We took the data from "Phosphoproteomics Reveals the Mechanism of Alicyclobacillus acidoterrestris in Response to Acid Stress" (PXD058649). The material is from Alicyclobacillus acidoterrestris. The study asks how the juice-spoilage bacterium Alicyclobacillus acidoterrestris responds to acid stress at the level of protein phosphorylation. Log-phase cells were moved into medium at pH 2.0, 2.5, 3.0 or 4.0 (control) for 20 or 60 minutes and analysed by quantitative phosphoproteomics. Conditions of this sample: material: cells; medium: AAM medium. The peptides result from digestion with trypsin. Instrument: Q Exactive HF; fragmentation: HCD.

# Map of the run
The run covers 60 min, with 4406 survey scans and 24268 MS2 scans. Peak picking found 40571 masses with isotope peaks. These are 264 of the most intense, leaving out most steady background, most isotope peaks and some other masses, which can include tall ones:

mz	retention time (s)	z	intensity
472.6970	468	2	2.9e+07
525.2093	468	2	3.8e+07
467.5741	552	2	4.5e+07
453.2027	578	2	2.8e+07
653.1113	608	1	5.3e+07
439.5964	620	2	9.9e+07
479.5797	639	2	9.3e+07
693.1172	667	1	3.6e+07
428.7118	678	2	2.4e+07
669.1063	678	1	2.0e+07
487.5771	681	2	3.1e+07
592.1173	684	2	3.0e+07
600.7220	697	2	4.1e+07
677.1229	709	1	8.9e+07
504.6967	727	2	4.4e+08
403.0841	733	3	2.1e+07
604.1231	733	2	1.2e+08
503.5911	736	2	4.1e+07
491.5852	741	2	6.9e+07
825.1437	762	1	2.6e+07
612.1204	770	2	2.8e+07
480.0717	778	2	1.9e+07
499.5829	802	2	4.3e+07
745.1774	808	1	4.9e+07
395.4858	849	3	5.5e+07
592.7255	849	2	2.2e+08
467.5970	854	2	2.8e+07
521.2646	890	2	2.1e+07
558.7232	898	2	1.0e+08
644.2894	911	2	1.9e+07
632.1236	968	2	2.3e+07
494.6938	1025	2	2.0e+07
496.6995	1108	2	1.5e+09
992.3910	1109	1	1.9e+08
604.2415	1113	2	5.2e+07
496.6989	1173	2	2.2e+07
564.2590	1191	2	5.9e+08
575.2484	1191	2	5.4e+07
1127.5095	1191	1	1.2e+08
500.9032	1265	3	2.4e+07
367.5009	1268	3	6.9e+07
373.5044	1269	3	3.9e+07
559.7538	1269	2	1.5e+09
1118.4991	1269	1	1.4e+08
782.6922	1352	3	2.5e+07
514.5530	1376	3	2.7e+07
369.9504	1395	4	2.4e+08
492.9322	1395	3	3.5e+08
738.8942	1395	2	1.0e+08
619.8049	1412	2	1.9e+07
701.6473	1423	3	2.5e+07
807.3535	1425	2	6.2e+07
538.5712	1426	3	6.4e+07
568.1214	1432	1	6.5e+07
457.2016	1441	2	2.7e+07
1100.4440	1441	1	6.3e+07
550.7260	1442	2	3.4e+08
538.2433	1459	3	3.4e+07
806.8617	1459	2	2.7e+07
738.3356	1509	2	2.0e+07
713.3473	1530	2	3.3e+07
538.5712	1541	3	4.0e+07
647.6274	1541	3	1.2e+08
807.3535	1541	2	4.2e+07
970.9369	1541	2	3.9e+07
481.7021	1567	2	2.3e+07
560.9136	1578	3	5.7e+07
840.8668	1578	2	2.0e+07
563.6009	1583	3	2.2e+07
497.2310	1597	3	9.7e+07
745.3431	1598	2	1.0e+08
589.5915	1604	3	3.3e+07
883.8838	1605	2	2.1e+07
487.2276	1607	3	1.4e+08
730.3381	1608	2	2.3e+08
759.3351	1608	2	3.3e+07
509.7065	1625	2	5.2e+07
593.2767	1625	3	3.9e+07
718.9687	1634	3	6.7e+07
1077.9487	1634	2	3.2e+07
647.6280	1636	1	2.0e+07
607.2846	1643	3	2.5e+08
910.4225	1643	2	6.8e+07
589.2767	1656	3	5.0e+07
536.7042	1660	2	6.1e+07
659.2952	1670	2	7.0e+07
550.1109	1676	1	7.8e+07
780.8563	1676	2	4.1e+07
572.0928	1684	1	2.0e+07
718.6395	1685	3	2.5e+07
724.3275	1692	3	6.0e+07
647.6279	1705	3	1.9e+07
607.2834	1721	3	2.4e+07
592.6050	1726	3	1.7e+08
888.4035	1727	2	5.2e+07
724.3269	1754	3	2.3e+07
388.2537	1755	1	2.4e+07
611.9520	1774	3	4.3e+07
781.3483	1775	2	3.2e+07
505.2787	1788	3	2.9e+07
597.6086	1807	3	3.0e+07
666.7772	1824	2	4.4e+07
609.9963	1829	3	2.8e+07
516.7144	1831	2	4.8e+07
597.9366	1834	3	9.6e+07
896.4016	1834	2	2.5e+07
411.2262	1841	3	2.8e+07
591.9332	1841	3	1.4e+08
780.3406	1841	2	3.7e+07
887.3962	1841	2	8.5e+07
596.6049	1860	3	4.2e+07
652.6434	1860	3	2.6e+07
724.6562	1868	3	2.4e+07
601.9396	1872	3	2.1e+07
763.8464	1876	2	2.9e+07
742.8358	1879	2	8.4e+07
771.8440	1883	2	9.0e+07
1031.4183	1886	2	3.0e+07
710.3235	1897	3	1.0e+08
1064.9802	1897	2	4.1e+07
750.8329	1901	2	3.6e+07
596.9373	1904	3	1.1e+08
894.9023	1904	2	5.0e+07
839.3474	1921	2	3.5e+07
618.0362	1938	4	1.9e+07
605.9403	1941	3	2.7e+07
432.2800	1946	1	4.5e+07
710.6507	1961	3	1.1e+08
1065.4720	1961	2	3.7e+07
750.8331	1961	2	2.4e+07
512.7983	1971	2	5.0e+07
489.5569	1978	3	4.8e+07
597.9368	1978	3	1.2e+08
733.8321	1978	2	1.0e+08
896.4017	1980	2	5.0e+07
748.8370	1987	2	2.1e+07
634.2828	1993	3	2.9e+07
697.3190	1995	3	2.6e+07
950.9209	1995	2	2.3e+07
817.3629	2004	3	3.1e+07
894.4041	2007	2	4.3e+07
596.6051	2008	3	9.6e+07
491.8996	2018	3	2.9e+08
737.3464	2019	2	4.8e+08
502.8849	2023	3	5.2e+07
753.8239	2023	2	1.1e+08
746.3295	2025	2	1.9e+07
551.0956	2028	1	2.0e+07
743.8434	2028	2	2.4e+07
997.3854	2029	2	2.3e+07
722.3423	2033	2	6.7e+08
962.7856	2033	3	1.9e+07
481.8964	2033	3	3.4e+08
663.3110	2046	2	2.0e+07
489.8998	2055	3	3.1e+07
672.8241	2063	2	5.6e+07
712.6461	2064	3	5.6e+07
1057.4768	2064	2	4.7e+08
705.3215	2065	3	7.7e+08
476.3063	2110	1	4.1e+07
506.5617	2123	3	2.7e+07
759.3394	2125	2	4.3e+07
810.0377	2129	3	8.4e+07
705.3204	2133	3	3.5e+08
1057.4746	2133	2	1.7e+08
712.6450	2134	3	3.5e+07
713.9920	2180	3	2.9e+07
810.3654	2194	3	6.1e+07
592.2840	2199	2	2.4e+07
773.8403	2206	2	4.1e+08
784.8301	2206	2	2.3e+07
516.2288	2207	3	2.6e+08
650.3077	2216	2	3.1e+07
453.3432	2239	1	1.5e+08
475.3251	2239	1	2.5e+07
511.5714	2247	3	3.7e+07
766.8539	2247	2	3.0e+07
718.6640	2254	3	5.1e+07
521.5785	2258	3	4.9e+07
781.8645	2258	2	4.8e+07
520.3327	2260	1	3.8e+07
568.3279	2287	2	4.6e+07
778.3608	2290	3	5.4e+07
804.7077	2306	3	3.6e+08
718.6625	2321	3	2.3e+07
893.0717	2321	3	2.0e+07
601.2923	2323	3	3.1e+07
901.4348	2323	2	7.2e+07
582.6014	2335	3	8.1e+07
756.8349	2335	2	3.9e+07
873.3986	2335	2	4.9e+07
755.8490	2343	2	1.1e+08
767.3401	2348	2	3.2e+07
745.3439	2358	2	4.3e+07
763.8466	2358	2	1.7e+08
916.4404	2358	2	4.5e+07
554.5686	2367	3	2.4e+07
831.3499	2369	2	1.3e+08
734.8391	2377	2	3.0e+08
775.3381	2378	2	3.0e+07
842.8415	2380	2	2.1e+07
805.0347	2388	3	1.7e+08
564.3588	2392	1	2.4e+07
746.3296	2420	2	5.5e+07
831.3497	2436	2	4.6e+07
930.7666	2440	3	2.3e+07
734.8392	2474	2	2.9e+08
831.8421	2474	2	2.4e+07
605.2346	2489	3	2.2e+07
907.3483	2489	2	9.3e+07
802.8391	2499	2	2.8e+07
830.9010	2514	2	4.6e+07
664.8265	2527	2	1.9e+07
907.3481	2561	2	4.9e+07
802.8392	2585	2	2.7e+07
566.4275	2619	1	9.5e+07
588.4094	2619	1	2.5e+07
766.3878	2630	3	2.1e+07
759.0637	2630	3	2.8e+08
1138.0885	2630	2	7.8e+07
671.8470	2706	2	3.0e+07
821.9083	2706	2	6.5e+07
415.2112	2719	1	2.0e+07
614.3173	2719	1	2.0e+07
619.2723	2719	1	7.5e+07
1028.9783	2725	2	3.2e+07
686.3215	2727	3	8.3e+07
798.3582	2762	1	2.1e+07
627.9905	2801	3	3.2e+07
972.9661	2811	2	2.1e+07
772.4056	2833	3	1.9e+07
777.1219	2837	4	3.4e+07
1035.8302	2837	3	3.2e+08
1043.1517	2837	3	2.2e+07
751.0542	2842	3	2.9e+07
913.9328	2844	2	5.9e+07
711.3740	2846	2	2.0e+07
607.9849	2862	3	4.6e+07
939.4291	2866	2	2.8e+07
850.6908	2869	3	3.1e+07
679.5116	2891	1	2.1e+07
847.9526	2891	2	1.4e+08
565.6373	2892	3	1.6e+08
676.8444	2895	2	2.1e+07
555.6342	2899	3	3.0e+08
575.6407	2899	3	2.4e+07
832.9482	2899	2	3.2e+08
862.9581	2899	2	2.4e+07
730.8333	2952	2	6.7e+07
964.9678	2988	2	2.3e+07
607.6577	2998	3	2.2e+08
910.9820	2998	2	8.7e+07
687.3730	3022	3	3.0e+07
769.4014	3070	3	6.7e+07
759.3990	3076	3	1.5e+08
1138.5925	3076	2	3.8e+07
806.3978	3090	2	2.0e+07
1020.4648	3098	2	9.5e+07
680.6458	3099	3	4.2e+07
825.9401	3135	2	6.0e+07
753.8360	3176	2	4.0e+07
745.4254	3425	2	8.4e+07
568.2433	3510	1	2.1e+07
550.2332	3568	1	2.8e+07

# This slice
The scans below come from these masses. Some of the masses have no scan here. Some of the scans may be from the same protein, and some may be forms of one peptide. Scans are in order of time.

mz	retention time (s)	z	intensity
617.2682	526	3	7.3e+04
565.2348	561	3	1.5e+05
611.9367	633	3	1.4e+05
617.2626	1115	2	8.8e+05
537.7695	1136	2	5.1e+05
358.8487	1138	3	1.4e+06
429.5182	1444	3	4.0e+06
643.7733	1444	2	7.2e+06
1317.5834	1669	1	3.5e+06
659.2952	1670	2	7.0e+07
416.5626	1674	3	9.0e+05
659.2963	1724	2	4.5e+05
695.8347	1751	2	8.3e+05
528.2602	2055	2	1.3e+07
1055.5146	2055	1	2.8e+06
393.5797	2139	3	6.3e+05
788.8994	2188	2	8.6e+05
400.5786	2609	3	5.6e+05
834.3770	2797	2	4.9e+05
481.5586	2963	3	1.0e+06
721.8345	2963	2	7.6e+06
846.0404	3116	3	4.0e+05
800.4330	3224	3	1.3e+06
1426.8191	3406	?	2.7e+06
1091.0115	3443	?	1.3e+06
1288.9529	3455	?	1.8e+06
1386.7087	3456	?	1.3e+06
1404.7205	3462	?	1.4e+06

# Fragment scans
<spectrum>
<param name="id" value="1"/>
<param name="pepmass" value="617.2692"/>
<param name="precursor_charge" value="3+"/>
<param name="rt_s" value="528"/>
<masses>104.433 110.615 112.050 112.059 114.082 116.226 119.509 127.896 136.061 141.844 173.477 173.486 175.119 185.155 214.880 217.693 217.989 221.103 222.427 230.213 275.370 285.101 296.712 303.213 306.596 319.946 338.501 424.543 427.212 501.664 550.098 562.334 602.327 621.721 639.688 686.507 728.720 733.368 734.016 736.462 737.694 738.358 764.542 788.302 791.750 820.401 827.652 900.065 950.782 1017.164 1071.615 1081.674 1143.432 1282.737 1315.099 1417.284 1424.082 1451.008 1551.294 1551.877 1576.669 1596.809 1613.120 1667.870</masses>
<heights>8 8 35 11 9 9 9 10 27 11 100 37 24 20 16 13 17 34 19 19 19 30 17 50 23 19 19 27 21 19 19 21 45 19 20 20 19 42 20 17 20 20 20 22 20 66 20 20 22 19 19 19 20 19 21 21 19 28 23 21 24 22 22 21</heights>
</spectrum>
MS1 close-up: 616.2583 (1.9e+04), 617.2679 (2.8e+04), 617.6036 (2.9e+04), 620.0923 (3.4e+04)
Likeliest peptide: M(ox)HTNSGSGNQSMSPDKR
Probability correct: 90%
Source protein: DUF1934 domain-containing protein (K1I37_02710, T0CJC6)
What each peak is: 175.119 [y_1], 303.213 [y_2], 602.327 [y_5], 733.368 [y_6], 820.401 [y_7], 285.101 [b_2], 788.302 [b_8], 221.103 [b_2-CH4SO]

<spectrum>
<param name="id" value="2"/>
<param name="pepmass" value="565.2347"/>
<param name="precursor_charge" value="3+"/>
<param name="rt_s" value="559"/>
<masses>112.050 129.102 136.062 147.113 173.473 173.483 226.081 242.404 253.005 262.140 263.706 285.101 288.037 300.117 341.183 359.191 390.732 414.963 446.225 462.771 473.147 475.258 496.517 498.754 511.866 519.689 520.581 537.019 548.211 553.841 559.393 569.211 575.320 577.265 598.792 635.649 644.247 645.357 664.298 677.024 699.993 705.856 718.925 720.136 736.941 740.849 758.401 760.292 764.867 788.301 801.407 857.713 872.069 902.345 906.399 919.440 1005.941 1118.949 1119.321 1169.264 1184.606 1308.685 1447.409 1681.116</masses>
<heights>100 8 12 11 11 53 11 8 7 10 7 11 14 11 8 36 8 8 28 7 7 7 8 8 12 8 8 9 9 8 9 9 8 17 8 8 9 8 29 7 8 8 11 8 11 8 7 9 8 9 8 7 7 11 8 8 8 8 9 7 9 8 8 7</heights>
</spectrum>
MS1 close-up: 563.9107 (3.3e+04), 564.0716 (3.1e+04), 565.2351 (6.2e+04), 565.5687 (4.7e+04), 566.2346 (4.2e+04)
Relative to scan 1, this peptide measures about 156.10 Da lighter. The peaks in common include scan 1's b_2 and b_8. Moved by the same mass: that scan's y_2 to 147.113 (y_1 here), y_5 to 446.225 (y_4 here), y_6 to 577.265 (y_5 here), y_7 to 664.298 (y_6 here).
Likeliest peptide: M(ox)HTNSGSGNQSMSPDK
Probability correct: 98%
Source protein: DUF1934 domain-containing protein (K1I37_02710, T0CJC6)
What each peak is: 147.113 [y_1], 262.140 [y_2], 359.191 [y_3], 446.225 [y_4], 577.265 [y_5], 664.298 [y_6], 906.399 [y_8], 285.101 [b_2], 644.247 [b_6], 788.301 [b_8], 902.345 [b_9], 129.102 [y_1-H2O], 341.183 [y_3-H2O], 569.211 [b_5-H2O], 300.117 [internal SPD]

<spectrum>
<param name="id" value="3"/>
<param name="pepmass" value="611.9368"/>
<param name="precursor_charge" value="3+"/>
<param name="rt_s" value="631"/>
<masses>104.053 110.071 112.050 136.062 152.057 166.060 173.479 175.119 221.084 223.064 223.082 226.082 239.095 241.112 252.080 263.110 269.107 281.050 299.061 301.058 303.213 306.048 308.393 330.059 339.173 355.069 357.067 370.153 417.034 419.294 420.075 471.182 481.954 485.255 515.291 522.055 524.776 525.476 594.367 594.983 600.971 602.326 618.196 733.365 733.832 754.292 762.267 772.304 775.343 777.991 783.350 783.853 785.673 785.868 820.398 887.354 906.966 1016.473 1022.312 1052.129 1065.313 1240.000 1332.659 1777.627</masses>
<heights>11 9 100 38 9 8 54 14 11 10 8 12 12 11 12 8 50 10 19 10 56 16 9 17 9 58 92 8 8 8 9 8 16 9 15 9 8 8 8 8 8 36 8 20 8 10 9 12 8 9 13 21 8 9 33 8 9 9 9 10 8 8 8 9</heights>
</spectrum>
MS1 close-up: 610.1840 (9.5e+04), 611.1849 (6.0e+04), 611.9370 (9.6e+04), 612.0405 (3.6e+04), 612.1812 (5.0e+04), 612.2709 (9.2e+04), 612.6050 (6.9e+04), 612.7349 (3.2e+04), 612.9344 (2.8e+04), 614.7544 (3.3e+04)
Compared with scan 1, the neutral mass is about 16.00 Da lighter. The peaks in common include scan 1's y_1, y_2, y_5, y_6 and y_7. Shifted by that mass: that scan's b_2 to 269.107, b_8 to 772.304.
Likeliest peptide: MHTNSGSGNQSMSPDKR
Probability correct: 99%
Source protein: DUF1934 domain-containing protein (K1I37_02710, T0CJC6)
What each peak is: 175.119 [y_1], 303.213 [y_2], 515.291 [y_4], 602.326 [y_5], 733.365 [y_6], 820.398 [y_7], 783.350 [y_15++], 269.107 [b_2], 370.153 [b_3], 772.304 [b_8], 754.292 [b_8-H2O], 241.112 [a_2], 104.053 [M immonium], 110.071 [H immonium], 783.853 [y_15++ 13C]

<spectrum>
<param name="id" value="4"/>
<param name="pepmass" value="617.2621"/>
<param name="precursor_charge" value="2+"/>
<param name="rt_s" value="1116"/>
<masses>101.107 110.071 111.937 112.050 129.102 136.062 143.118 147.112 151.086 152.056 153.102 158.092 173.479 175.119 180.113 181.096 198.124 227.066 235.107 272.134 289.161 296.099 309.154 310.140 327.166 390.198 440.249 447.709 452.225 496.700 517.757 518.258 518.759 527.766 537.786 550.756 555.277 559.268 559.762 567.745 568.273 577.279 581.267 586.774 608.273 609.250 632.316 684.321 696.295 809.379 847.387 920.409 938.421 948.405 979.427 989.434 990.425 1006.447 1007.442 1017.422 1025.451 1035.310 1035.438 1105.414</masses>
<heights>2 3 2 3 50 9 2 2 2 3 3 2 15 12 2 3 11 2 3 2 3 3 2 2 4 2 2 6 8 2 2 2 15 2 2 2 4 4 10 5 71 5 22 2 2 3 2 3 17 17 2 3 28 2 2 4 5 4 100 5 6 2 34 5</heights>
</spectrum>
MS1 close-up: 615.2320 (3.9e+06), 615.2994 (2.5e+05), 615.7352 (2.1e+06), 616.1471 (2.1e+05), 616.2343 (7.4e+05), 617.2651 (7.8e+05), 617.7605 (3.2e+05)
Likeliest peptide: KS(ph)ELDEYNR
Probability correct: 99%
Source protein: Threonine--tRNA ligase (thrS, T0DP03)
What each peak is: 175.119 [y_1], 289.161 [y_2], 452.225 [y_3], 581.267 [y_4], 696.295 [y_5], 809.379 [y_6], 938.421 [y_7], 1105.414 [y_8], 296.099 [b_2], 158.092 [y_1-NH3], 272.134 [y_2-NH3], 920.409 [y_7-H2O], 1007.442 [y_8-H3PO4], 198.124 [b_2-H3PO4], 327.166 [b_3-H3PO4], 440.249 [b_4-H3PO4], 555.277 [b_5-H3PO4], 684.321 [b_6-H3PO4], 847.387 [b_7-H3PO4], 101.107 [a_1], 568.273 [parent-H3PO4++]

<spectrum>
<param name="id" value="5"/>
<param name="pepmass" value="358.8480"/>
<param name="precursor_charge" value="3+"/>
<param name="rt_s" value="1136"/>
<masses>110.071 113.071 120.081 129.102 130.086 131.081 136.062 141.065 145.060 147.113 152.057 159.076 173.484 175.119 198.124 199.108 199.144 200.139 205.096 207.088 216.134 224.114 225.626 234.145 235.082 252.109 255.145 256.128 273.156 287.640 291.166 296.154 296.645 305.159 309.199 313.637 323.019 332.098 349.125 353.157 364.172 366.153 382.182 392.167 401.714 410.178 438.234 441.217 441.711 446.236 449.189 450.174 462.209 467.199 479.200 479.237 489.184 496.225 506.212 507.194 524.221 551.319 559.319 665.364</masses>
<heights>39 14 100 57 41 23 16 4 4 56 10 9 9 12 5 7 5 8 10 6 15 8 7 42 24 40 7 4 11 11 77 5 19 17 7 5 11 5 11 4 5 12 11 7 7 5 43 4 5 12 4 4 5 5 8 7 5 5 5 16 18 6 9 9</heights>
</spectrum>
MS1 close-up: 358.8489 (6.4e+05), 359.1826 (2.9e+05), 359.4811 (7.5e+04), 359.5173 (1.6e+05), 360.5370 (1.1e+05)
Likeliest peptide: GTNHNLFGSK
Probability correct: 99%
Source protein: Aconitate hydratase (acnA, T0CW23)
What each peak is: 147.113 [y_1], 234.145 [y_2], 291.166 [y_3], 438.234 [y_4], 551.319 [y_5], 665.364 [y_6], 401.714 [y_7++], 159.076 [b_2], 410.178 [b_4], 524.221 [b_5], 129.102 [y_1-H2O], 130.086 [y_1-NH3], 216.134 [y_2-H2O], 273.156 [y_3-H2O], 141.065 [b_2-H2O], 392.167 [b_4-H2O], 506.212 [b_5-H2O], 507.194 [b_5-NH3], 131.081 [a_2], 382.182 [a_4], 496.225 [a_5], 145.060 [internal GS], 205.096 [internal FG], 224.114 [internal NH-CO], 252.109 [internal NH], 353.157 [internal TNH], 366.153 [internal NHN], 467.199 [internal TNHN], 479.237 [internal NHNL], 110.071 [H immonium], 120.081 [F immonium]

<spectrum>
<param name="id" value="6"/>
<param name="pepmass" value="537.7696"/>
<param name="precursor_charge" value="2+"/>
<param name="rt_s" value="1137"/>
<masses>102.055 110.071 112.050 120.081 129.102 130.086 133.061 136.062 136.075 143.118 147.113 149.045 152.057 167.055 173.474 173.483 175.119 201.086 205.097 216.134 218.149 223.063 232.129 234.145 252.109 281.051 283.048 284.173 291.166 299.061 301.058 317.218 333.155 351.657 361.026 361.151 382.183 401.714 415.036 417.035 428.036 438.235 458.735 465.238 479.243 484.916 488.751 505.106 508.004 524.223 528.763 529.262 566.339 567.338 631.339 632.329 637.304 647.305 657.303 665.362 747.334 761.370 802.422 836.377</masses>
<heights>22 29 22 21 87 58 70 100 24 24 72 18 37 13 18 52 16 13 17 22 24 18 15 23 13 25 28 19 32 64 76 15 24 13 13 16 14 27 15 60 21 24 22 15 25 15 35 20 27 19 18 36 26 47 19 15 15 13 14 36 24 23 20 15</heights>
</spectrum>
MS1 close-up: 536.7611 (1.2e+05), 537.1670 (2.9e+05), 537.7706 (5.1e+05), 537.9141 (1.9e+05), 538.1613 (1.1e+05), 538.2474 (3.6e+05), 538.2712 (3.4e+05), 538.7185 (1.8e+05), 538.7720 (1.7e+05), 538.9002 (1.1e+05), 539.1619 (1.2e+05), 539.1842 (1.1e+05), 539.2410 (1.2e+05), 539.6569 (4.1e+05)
The same neutral mass as scan 5, at another charge and at about the same time. The peaks in common include scan 5's b_5, y_1, y_2, y_3, y_4, y_6 and y_7++.
Likeliest peptide: GTNHNLFGSK
Probability correct: 99%
Source protein: Aconitate hydratase (acnA, T0CW23)
What each peak is: 147.113 [y_1], 234.145 [y_2], 291.166 [y_3], 438.235 [y_4], 665.362 [y_6], 802.422 [y_7], 401.714 [y_7++], 458.735 [y_8++], 524.223 [b_5], 637.304 [b_6], 129.102 [y_1-H2O], 130.086 [y_1-NH3], 216.134 [y_2-H2O], 528.763 [parent-H2O++], 529.262 [parent-NH3++], 110.071 [H immonium], 120.081 [F immonium]

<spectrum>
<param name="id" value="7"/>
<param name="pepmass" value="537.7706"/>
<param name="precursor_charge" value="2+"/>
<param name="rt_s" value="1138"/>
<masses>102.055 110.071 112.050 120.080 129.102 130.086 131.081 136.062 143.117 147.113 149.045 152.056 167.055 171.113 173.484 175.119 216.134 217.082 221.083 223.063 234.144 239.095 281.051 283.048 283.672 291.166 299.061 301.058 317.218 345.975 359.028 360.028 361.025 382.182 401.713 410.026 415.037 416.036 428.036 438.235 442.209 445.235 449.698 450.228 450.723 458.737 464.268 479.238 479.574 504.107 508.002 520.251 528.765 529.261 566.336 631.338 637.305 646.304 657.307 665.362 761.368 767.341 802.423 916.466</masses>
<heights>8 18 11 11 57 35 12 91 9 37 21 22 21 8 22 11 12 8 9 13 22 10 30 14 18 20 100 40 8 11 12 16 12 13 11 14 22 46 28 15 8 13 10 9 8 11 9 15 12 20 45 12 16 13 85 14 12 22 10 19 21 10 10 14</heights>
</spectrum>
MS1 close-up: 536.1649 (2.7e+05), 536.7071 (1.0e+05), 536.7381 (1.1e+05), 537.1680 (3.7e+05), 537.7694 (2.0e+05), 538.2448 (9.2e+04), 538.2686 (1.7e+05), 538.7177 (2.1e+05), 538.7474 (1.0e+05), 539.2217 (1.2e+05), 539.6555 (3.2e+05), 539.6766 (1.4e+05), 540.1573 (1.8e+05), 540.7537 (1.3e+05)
Same precursor as scan 6 and at about the same time. The peaks in common include scan 6's y_1, y_2, y_3, y_4, y_6, y_7, y_7++ and y_8++.
Likeliest peptide: GTNHNLFGSK
Probability correct: 99%
Source protein: Aconitate hydratase (acnA, T0CW23)
What each peak is: 147.113 [y_1], 234.144 [y_2], 291.166 [y_3], 438.235 [y_4], 665.362 [y_6], 802.423 [y_7], 401.713 [y_7++], 916.466 [y_8], 458.737 [y_8++], 637.305 [b_6], 129.102 [y_1-H2O], 130.086 [y_1-NH3], 216.134 [y_2-H2O], 767.341 [b_7-NH3], 131.081 [a_2], 528.765 [parent-H2O++], 529.261 [parent-NH3++], 479.238 [internal NHNL], 110.071 [H immonium], 120.080 [F immonium]

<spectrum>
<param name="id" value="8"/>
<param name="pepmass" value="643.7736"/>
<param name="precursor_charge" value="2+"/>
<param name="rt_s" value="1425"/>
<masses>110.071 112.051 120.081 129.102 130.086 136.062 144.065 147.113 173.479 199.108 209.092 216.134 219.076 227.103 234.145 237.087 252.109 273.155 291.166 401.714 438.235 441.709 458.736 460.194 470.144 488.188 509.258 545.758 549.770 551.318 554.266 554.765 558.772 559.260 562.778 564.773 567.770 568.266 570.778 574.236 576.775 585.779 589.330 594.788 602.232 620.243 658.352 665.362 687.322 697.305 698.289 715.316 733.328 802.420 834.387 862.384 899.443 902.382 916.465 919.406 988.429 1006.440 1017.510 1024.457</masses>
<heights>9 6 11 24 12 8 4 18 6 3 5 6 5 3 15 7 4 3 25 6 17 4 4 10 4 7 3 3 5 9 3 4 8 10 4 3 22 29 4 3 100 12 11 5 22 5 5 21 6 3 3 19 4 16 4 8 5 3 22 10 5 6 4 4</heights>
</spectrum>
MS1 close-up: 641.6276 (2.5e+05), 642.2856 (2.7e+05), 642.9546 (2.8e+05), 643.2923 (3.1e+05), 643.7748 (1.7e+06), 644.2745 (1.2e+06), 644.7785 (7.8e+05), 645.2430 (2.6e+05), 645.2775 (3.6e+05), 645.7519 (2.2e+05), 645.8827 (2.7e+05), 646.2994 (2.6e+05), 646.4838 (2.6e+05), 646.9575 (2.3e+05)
Likeliest peptide: MGT(ph)NHNLFGSK with an M+1 precursor
Probability correct: 99%
Source protein: Aconitate hydratase (acnA, T0CW23)
What each peak is: 147.113 [y_1], 234.145 [y_2], 291.166 [y_3], 438.235 [y_4], 551.318 [y_5], 665.362 [y_6], 802.420 [y_7], 401.714 [y_7++], 916.465 [y_8], 458.736 [y_8++], 129.102 [y_1-H2O], 130.086 [y_1-NH3], 216.134 [y_2-H2O], 273.155 [y_3-H2O], 899.443 [y_8-NH3], 110.071 [H immonium], 120.081 [F immonium]

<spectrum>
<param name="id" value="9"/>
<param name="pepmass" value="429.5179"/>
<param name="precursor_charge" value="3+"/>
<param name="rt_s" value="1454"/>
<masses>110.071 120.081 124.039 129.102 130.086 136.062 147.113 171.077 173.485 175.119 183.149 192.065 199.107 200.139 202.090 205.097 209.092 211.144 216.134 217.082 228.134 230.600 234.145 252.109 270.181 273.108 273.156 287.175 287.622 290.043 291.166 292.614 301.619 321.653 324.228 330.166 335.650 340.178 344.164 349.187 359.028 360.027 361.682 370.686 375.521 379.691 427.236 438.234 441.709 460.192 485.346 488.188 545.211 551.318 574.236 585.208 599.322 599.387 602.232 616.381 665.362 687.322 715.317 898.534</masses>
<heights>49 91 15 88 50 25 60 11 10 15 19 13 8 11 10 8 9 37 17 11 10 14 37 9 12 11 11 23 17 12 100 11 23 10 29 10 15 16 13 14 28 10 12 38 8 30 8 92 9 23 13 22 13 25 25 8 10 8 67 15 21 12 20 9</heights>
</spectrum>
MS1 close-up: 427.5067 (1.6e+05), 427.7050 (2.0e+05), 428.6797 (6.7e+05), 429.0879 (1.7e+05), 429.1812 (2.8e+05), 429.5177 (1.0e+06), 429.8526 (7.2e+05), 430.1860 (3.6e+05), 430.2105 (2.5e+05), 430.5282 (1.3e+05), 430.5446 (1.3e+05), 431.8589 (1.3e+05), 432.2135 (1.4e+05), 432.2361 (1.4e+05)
Likeliest peptide: MGT(ph)NHNLFGSK with an M+1 precursor
Probability correct: 98%
Source protein: Aconitate hydratase (acnA, T0CW23)
What each peak is: 147.113 [y_1], 234.145 [y_2], 291.166 [y_3], 438.234 [y_4], 551.318 [y_5], 665.362 [y_6], 129.102 [y_1-H2O], 130.086 [y_1-NH3], 216.134 [y_2-H2O], 273.156 [y_3-H2O], 110.071 [H immonium], 120.081 [F immonium]

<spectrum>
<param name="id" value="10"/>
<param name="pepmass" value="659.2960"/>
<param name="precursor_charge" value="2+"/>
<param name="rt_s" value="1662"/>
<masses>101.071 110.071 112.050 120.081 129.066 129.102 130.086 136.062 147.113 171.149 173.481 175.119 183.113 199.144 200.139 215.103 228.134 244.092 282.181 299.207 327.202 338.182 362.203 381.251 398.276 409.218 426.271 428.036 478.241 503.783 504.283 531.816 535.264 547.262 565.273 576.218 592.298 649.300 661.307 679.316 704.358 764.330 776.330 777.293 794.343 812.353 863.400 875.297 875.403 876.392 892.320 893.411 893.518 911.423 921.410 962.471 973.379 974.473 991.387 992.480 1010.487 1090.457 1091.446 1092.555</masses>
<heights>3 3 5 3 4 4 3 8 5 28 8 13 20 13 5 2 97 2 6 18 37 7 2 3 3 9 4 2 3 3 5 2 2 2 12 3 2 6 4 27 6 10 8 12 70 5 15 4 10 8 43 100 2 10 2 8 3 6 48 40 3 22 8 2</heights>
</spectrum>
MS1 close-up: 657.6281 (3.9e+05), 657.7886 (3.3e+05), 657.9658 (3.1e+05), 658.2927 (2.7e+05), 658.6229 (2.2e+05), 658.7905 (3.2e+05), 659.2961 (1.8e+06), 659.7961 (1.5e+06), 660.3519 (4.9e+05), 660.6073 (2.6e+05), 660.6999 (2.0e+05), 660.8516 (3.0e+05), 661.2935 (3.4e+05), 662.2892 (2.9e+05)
Likeliest peptide: GAVVVDNSS(ph)AYR
Probability correct: 98%
Source protein: Aspartate-semialdehyde dehydrogenase (asd, T0BQB6)
What each peak is: 175.119 [y_1], 338.182 [y_2], 409.218 [y_3], 576.218 [y_4], 777.293 [y_6], 892.320 [y_7], 991.387 [y_8], 1090.457 [y_9], 129.066 [b_2], 228.134 [b_3], 327.202 [b_4], 426.271 [b_5], 478.241 [y_4-H3PO4], 565.273 [y_5-H3PO4], 679.316 [y_6-H3PO4], 794.343 [y_7-H3PO4], 875.297 [y_7-NH3], 893.411 [y_8-H3PO4], 973.379 [y_8-H2O], 992.480 [y_9-H3PO4], 101.071 [a_2], 200.139 [a_3], 299.207 [a_4], 398.276 [a_5], 171.149 [internal VV-CO], 199.144 [internal VV], 215.103 [internal VD]

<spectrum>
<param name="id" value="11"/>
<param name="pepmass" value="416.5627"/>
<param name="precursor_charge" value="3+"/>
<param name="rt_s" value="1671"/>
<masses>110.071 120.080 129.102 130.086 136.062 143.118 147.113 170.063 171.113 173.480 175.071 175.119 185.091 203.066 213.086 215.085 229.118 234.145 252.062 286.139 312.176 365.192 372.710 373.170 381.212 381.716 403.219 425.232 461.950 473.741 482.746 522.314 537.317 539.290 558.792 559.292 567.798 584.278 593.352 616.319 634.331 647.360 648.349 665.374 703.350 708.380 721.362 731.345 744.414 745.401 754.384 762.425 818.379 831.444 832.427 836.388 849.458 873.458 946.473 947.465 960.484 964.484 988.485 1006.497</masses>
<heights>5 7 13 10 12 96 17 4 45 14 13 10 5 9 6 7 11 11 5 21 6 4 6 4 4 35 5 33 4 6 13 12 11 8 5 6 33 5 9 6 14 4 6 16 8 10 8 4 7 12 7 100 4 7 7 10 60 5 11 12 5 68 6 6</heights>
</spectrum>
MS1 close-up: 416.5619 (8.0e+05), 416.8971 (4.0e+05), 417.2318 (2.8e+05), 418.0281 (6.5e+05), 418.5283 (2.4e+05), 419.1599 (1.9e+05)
Likeliest peptide: IGLDSPQRFSK
Probability correct: 99%
Source protein: Winged helix-turn-helix transcriptional regulator (K1I37_20290, A0A9E7CS20)
What each peak is: 147.113 [y_1], 234.145 [y_2], 381.212 [y_3], 537.317 [y_4], 665.374 [y_5], 762.425 [y_6], 381.716 [y_6++], 849.458 [y_7], 425.232 [y_7++], 964.484 [y_8], 482.746 [y_8++], 539.290 [y_9++], 567.798 [y_10++], 171.113 [b_2], 129.102 [y_1-H2O], 130.086 [y_1-NH3], 647.360 [y_5-H2O], 648.349 [y_5-NH3], 744.414 [y_6-H2O], 745.401 [y_6-NH3], 372.710 [y_6-H2O++], 831.444 [y_7-H2O], 832.427 [y_7-NH3], 946.473 [y_8-H2O], 947.465 [y_8-NH3], 473.741 [y_8-H2O++], 558.792 [y_10-H2O++], 143.118 [a_2], 175.071 [internal DS-CO], 185.091 [internal SP], 203.066 [internal DS], 229.118 [internal LD], 286.139 [internal GLD], 373.170 [internal GLDS], 616.319 [internal PQRFS], 120.080 [F immonium], 559.292 [y_10-H2O++ 13C]

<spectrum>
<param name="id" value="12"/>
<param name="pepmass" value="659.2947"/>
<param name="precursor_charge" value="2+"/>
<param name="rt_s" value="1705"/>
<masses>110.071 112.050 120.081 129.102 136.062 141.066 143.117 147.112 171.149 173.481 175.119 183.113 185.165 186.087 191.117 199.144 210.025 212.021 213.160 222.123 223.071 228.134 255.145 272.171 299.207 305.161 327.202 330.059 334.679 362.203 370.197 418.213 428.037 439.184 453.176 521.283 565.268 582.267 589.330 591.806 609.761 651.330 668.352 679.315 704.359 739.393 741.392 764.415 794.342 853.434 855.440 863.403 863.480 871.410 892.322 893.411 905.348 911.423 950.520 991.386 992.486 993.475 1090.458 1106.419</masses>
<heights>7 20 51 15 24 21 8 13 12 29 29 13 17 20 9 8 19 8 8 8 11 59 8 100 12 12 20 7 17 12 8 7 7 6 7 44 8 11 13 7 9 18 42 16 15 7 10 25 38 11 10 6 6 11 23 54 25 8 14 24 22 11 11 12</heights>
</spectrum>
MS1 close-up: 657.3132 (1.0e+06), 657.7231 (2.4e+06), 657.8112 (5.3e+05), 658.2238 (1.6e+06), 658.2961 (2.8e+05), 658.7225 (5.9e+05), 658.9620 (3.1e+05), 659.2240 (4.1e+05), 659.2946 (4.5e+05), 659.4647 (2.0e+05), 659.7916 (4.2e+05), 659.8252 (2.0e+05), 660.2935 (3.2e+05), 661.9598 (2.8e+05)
Same precursor as scan 10. The peaks in common include scan 10's b_3, b_4, y_1, y_7, y_8 and y_9.
Likeliest peptide: GAVVVDNSS(ph)AYR
Probability correct: 50%
Could also be: GAVVVDNS(ph)SAYR, 50%
Source protein: Aspartate-semialdehyde dehydrogenase (asd, T0BQB6)
What each peak is (first sequence): 175.119 [y_1], 892.322 [y_7], 991.386 [y_8], 1090.458 [y_9], 228.134 [b_3], 327.202 [b_4], 565.268 [y_5-H3PO4], 679.315 [y_6-H3PO4], 794.342 [y_7-H3PO4], 893.411 [y_8-H3PO4], 992.486 [y_9-H3PO4], 299.207 [a_4]

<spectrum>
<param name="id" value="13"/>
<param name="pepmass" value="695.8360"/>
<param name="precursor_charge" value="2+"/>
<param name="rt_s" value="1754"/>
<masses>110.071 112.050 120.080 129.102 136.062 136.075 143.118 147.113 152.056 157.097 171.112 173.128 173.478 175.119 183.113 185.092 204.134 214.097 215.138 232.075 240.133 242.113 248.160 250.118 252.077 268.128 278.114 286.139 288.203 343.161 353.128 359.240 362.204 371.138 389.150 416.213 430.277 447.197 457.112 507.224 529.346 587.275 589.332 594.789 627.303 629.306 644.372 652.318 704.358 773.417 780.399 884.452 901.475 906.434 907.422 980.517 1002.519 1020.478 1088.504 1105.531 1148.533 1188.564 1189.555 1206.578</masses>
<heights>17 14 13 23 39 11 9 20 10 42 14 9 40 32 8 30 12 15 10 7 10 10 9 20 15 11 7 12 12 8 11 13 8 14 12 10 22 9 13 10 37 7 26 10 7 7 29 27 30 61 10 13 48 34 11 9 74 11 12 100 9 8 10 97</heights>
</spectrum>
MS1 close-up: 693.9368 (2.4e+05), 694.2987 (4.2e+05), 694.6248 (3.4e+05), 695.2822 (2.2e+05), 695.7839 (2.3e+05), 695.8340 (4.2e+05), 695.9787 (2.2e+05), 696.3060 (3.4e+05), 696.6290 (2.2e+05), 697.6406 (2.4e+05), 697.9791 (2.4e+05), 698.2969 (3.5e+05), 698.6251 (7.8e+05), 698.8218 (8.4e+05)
Likeliest peptide: SPTCTQEDVAAIR
Probability correct: 99%
Source protein: Probable manganese-dependent inorganic pyrophosphatase (ppaC, T0DN95)
What each peak is: 175.119 [y_1], 288.203 [y_2], 359.240 [y_3], 430.277 [y_4], 529.346 [y_5], 644.372 [y_6], 773.417 [y_7], 901.475 [y_8], 1002.519 [y_9], 1105.531 [y_10], 1206.578 [y_11], 652.318 [y_12++], 185.092 [b_2], 286.139 [b_3], 389.150 [b_4], 884.452 [y_8-NH3], 1088.504 [y_10-NH3], 1188.564 [y_11-H2O], 1189.555 [y_11-NH3], 594.789 [y_11-H2O++], 268.128 [b_3-H2O], 371.138 [b_4-H2O], 157.097 [a_2], 143.118 [internal VA-CO], 171.112 [internal VA]

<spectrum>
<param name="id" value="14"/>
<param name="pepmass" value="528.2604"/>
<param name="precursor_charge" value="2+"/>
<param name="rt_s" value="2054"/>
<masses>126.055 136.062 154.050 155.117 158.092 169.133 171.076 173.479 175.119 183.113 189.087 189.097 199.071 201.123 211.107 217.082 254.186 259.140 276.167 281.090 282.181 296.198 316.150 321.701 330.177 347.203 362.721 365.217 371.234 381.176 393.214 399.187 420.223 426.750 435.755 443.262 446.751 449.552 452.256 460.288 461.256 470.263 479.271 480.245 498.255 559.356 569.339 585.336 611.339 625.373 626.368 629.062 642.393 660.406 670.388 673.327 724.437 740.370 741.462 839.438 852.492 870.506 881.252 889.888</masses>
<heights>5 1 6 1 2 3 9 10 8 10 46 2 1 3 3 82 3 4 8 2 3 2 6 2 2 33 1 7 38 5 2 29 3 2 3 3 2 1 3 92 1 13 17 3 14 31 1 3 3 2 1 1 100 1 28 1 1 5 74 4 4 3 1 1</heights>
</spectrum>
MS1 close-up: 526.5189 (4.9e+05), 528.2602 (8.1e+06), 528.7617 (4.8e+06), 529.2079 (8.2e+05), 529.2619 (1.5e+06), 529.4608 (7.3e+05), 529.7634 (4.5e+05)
Likeliest peptide: SEVT(ph)VLATR
Probability correct: 99%
Source protein: Aconitate hydratase (acnA, T0CW23)
What each peak is: 175.119 [y_1], 276.167 [y_2], 347.203 [y_3], 460.288 [y_4], 559.356 [y_5], 740.370 [y_6], 839.438 [y_7], 420.223 [y_7++], 217.082 [b_2], 316.150 [b_3], 158.092 [y_1-NH3], 259.140 [y_2-NH3], 330.177 [y_3-NH3], 443.262 [y_4-NH3], 642.393 [y_6-H3PO4], 321.701 [y_6-H3PO4++], 741.462 [y_7-H3PO4], 371.234 [y_7-H3PO4++], 870.506 [y_8-H3PO4], 435.755 [y_8-H3PO4++], 199.071 [b_2-H2O], 399.187 [b_4-H3PO4], 498.255 [b_5-H3PO4], 611.339 [b_6-H3PO4], 189.087 [a_2], 479.271 [parent-H3PO4++], 281.090 [internal VT(ph)]

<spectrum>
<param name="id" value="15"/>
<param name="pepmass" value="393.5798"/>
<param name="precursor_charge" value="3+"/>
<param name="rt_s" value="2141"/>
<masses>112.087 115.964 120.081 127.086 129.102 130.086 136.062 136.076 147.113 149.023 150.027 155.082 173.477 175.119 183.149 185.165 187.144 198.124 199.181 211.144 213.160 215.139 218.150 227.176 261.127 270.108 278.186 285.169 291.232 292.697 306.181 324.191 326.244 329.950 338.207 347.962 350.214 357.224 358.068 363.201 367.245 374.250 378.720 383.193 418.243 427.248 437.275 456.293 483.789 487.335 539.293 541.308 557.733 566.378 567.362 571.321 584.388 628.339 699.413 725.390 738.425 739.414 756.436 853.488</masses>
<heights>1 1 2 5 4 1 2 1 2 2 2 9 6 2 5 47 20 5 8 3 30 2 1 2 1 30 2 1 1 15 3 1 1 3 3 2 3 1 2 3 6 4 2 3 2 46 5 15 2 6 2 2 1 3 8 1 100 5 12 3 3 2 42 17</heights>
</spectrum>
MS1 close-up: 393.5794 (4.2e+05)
Likeliest peptide: VLLPGDPLRAK
Probability correct: 99%
Source protein: Purine nucleoside phosphorylase DeoD-type (deoD, T0BEW6)
What each peak is: 147.113 [y_1], 218.150 [y_2], 374.250 [y_3], 487.335 [y_4], 584.388 [y_5], 292.697 [y_5++], 699.413 [y_6], 350.214 [y_6++], 756.436 [y_7], 378.720 [y_7++], 853.488 [y_8], 427.248 [y_8++], 285.169 [y_8+++], 483.789 [y_9++], 213.160 [b_2], 326.244 [b_3], 129.102 [y_1-H2O], 130.086 [y_1-NH3], 357.224 [y_3-NH3], 567.362 [y_5-NH3], 738.425 [y_7-H2O], 739.414 [y_7-NH3], 418.243 [y_8-H2O++], 185.165 [a_2], 127.086 [internal PG-CO], 155.082 [internal PG], 183.149 [internal LP-CO], 199.181 [internal LL-CO], 211.144 [internal LP], 227.176 [internal LL], 270.108 [internal PGD], 367.245 [internal PLR], 383.193 [internal LPGD], 112.087 [R-NH3 immonium]

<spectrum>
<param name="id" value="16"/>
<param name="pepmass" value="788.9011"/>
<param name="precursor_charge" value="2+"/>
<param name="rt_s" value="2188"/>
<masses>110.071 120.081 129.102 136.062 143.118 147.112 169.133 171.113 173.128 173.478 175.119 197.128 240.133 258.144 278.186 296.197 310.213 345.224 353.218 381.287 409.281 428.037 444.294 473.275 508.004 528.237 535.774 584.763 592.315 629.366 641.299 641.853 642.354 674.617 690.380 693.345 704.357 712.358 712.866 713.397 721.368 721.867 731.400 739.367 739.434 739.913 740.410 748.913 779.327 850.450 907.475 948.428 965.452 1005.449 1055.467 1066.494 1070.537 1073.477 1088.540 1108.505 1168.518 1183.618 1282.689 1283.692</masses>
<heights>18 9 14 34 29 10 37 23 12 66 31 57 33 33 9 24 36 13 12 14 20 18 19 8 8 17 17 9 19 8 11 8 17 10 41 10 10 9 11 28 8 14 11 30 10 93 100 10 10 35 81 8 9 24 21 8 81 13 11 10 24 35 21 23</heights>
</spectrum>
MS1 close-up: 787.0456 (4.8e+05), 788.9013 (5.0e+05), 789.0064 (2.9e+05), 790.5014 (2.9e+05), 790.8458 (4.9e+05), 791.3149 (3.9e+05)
Likeliest peptide: VPVLYGHAES(ph)VAVR
Probability correct: 99%
Source protein: Aspartate-semialdehyde dehydrogenase (asd, T0BQB6)
What each peak is: 175.119 [y_1], 345.224 [y_3], 444.294 [y_4], 948.428 [y_8], 1005.449 [y_9], 1168.518 [y_10], 584.763 [y_10++], 641.299 [y_11++], 739.367 [y_13++], 197.128 [b_2], 296.197 [b_3], 409.281 [b_4], 629.366 [b_6], 642.354 [y_6-H3PO4], 713.397 [y_7-H3PO4], 850.450 [y_8-H3PO4], 907.475 [y_9-H3PO4], 1070.537 [y_10-H3PO4], 535.774 [y_10-H3PO4++], 1183.618 [y_11-H3PO4], 592.315 [y_11-H3PO4++], 1282.689 [y_12-H3PO4], 641.853 [y_12-H3PO4++], 690.380 [y_13-H3PO4++], 278.186 [b_3-H2O], 169.133 [a_2], 381.287 [a_4], 739.913 [parent-H3PO4++], 143.118 [internal VA-CO], 171.113 [internal VA], 310.213 [internal PVL], 473.275 [internal PVLY], 110.071 [H immonium], 740.410 [parent-H3PO4++ 13C], 1283.692 [y_12-H3PO4 13C]

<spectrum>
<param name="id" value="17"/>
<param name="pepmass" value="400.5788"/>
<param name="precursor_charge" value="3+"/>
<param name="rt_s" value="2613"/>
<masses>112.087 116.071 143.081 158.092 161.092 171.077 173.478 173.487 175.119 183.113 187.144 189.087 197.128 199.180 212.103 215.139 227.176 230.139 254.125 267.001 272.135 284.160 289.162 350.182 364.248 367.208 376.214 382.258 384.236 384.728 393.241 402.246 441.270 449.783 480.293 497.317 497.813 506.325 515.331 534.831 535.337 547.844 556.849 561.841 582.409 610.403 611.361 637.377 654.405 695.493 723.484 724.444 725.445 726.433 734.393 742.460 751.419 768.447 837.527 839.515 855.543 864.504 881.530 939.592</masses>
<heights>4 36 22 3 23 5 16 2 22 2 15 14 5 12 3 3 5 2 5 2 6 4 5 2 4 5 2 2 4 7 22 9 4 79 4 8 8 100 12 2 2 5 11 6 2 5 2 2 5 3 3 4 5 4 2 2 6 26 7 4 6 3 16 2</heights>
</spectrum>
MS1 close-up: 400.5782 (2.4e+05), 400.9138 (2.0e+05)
Likeliest peptide: STLLNRLLNR
Probability correct: 99%
Source protein: Probable GTP-binding protein EngB (yihA, T0DHK1)
What each peak is: 175.119 [y_1], 289.162 [y_2], 402.246 [y_3], 515.331 [y_4], 393.241 [y_6++], 449.783 [y_7++], 506.325 [y_8++], 556.849 [y_9++], 189.087 [b_2], 158.092 [y_1-NH3], 272.135 [y_2-NH3], 384.236 [y_3-H2O], 497.317 [y_4-H2O], 654.405 [y_5-NH3], 768.447 [y_6-NH3], 384.728 [y_6-NH3++], 881.530 [y_7-NH3], 441.270 [y_7-NH3++], 497.813 [y_8-NH3++], 547.844 [y_9-H2O++], 171.077 [b_2-H2O], 284.160 [b_3-H2O], 161.092 [a_2], 187.144 [internal TL-CO], 197.128 [internal TL-H2O], 199.180 [internal LL-CO], 215.139 [internal TL], 227.176 [internal LL], 112.087 [R-NH3 immonium]

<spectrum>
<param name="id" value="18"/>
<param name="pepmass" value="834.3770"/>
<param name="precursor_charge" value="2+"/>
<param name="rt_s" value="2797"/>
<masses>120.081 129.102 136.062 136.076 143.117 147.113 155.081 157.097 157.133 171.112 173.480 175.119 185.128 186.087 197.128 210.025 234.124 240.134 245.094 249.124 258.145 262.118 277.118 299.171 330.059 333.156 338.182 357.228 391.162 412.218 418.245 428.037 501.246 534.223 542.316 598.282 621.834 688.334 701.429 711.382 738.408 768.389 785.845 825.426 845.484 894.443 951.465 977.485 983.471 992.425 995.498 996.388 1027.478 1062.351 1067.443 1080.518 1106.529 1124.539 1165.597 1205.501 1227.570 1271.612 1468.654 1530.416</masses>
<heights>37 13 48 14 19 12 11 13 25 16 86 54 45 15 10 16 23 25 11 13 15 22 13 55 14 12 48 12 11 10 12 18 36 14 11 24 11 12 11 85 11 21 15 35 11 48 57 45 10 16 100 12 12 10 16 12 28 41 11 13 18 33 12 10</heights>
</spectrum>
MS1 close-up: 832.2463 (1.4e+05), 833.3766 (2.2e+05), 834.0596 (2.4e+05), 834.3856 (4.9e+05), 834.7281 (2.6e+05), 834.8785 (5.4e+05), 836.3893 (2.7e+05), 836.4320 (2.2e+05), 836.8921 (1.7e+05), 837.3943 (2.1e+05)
Likeliest peptide: IANFETS(ph)NPLYYR
Probability correct: 98%
Source protein: Probable manganese-dependent inorganic pyrophosphatase (ppaC, T0DN95)
What each peak is: 175.119 [y_1], 338.182 [y_2], 501.246 [y_3], 711.382 [y_5], 825.426 [y_6], 992.425 [y_7], 185.128 [b_2], 299.171 [b_3], 894.443 [y_7-H3PO4], 995.498 [y_8-H3PO4], 1124.539 [y_9-H3PO4], 1271.612 [y_10-H3PO4], 157.133 [a_2], 186.087 [internal AN], 234.124 [internal NF-CO], 249.124 [internal FE-CO], 262.118 [internal NF], 277.118 [internal FE], 333.156 [internal ANF], 391.162 [internal NFE], 120.081 [F immonium], 136.076 [Y immonium]

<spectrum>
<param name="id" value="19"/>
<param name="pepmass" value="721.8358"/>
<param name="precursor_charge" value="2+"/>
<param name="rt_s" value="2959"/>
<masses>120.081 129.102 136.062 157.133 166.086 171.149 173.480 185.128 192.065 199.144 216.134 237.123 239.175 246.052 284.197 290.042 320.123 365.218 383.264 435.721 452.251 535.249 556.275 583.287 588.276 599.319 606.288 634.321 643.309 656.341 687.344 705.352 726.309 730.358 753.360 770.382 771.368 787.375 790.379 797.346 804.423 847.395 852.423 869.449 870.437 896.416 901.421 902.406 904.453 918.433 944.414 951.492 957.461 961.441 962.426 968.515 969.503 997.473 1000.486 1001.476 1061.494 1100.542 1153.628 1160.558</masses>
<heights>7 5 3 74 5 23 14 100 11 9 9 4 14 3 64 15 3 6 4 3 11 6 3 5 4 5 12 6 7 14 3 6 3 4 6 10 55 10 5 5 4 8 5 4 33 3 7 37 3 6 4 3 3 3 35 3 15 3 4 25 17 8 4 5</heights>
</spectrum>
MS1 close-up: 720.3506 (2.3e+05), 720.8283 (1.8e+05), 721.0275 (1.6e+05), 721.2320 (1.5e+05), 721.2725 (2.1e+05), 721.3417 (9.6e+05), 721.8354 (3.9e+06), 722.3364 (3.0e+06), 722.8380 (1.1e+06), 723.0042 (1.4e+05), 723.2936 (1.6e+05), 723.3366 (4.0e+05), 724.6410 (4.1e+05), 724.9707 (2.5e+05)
Likeliest peptide: no confident match

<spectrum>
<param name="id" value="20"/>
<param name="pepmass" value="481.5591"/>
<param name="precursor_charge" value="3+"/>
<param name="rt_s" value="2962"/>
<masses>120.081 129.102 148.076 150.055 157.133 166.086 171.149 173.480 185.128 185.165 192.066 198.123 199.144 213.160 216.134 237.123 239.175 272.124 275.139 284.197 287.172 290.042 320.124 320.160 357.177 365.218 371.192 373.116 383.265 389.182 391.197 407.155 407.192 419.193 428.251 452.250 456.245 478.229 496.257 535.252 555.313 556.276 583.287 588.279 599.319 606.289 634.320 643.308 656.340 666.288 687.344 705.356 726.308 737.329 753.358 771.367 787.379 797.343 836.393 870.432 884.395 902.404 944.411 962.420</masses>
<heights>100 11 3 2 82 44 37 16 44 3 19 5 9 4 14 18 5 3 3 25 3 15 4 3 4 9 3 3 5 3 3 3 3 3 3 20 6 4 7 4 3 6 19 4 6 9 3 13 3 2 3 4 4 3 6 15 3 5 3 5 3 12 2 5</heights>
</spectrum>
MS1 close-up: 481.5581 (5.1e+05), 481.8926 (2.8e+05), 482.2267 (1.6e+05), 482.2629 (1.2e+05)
Likeliest peptide: none found

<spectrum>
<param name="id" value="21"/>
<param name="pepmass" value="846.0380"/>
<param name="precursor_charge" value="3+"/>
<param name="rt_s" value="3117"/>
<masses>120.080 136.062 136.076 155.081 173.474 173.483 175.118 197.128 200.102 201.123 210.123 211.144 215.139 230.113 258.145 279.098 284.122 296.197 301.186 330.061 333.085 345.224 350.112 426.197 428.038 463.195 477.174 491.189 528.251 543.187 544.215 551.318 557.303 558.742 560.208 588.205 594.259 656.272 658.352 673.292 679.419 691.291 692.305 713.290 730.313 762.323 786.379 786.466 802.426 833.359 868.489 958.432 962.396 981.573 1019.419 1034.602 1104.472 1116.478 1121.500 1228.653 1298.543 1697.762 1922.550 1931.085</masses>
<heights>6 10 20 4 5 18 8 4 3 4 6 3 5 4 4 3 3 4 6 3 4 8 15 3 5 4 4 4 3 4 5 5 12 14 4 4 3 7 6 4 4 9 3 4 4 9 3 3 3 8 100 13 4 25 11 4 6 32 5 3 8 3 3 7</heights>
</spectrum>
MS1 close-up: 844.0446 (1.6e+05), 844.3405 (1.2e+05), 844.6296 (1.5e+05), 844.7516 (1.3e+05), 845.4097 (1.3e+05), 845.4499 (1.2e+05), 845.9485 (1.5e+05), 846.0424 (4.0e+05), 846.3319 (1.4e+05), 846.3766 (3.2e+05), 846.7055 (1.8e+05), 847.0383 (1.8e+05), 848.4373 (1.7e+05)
Likeliest peptide: QAMDNLGLDYVEAPGEAAFY(ph)GPK
Probability correct: 99%
Source protein: Threonine--tRNA ligase (thrS, T0DP03)
What each peak is: 301.186 [y_3], 544.215 [y_4], 691.291 [y_5], 762.323 [y_6], 833.359 [y_7], 962.396 [y_8], 1019.419 [y_9], 1116.478 [y_10], 558.742 [y_10++], 594.259 [y_11++], 200.102 [b_2], 560.208 [b_5], 673.292 [b_6], 730.313 [b_7], 958.432 [b_9], 1121.500 [b_10], 1298.543 [y_12-H2O], 543.187 [b_5-NH3], 656.272 [b_6-NH3], 713.290 [b_7-NH3], 1104.472 [b_10-NH3], 284.122 [internal PGE], 426.197 [internal PGEAA], 120.080 [F immonium], 136.076 [Y immonium]

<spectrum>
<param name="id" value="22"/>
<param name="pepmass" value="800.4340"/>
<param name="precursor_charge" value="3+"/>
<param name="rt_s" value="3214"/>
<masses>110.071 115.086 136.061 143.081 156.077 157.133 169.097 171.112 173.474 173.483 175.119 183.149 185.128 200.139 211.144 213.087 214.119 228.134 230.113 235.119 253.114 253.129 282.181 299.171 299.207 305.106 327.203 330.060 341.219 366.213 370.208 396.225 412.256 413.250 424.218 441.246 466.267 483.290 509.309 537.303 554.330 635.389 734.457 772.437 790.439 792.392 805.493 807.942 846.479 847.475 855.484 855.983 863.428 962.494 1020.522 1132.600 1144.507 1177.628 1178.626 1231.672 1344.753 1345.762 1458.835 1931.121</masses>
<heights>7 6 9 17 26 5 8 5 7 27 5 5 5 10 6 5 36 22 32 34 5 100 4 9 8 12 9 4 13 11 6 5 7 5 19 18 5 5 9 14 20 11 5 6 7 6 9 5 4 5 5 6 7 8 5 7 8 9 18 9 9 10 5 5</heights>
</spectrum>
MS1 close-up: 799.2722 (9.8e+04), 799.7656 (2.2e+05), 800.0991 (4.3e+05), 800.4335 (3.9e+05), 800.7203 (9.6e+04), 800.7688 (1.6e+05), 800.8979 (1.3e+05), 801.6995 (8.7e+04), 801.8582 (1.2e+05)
Likeliest peptide: unknown

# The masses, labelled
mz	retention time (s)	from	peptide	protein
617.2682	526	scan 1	M(ox)HTNSGSGNQSMSPDKR	DUF1934 domain-containing protein (T0CJC6)
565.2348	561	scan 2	M(ox)HTNSGSGNQSMSPDK	DUF1934 domain-containing protein (T0CJC6)
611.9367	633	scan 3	MHTNSGSGNQSMSPDKR	DUF1934 domain-containing protein (T0CJC6)
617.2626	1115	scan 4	KS(ph)ELDEYNR	thrS
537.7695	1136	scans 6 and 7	GTNHNLFGSK	acnA
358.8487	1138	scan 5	GTNHNLFGSK	acnA
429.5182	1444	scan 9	MGT(ph)NHNLFGSK with an M+1 precursor	acnA
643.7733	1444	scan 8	MGT(ph)NHNLFGSK with an M+1 precursor	acnA
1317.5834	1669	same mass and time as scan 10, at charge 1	GAVVVDNSS(ph)AYR	asd
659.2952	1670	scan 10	GAVVVDNSS(ph)AYR	asd
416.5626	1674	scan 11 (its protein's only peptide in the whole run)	IGLDSPQRFSK	Winged helix-turn-helix transcriptional regulator (A0A9E7CS20) (rests on one peptide)
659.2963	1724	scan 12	GAVVVDNSS(ph)AYR (site uncertain)	asd
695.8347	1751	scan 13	SPTCTQEDVAAIR	ppaC
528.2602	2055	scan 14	SEVT(ph)VLATR	acnA
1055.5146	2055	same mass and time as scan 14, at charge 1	SEVT(ph)VLATR	acnA
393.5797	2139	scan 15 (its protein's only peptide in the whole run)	VLLPGDPLRAK	deoD (rests on one peptide)
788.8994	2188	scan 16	VPVLYGHAES(ph)VAVR	asd
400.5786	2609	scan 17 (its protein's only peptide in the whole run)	STLLNRLLNR	yihA (rests on one peptide)
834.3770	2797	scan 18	IANFETS(ph)NPLYYR	ppaC
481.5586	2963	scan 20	no label	-
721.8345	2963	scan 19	no label	-
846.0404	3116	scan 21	QAMDNLGLDYVEAPGEAAFY(ph)GPK	thrS
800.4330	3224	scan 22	no label	-
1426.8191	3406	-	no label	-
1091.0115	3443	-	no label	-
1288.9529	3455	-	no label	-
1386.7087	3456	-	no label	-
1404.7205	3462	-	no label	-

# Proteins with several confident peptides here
- Scans 1, 2 and 3: 2 peptides of DUF1934 domain-containing protein (K1I37_02710, T0CJC6). These scans cover residues 1-17 of its 150 residues.
- Scans 4 and 21: 2 peptides of Threonine--tRNA ligase (thrS, T0DP03). These scans cover residues 227-235 and 450-472 of its 648 residues.
- Scans 5, 6, 7, 8, 9 and 14: 3 peptides of Aconitate hydratase (acnA, T0CW23). These scans cover residues 1-11 and 857-865 of its 908 residues.
- Scans 10, 12 and 16: 2 peptides of Aspartate-semialdehyde dehydrogenase (asd, T0BQB6). These scans cover residues 92-103 and 245-258 of its 344 residues.
- Scans 13 and 18: 2 peptides of Probable manganese-dependent inorganic pyrophosphatase (ppaC, T0DN95). These scans cover residues 100-112 and 155-167 of its 312 residues.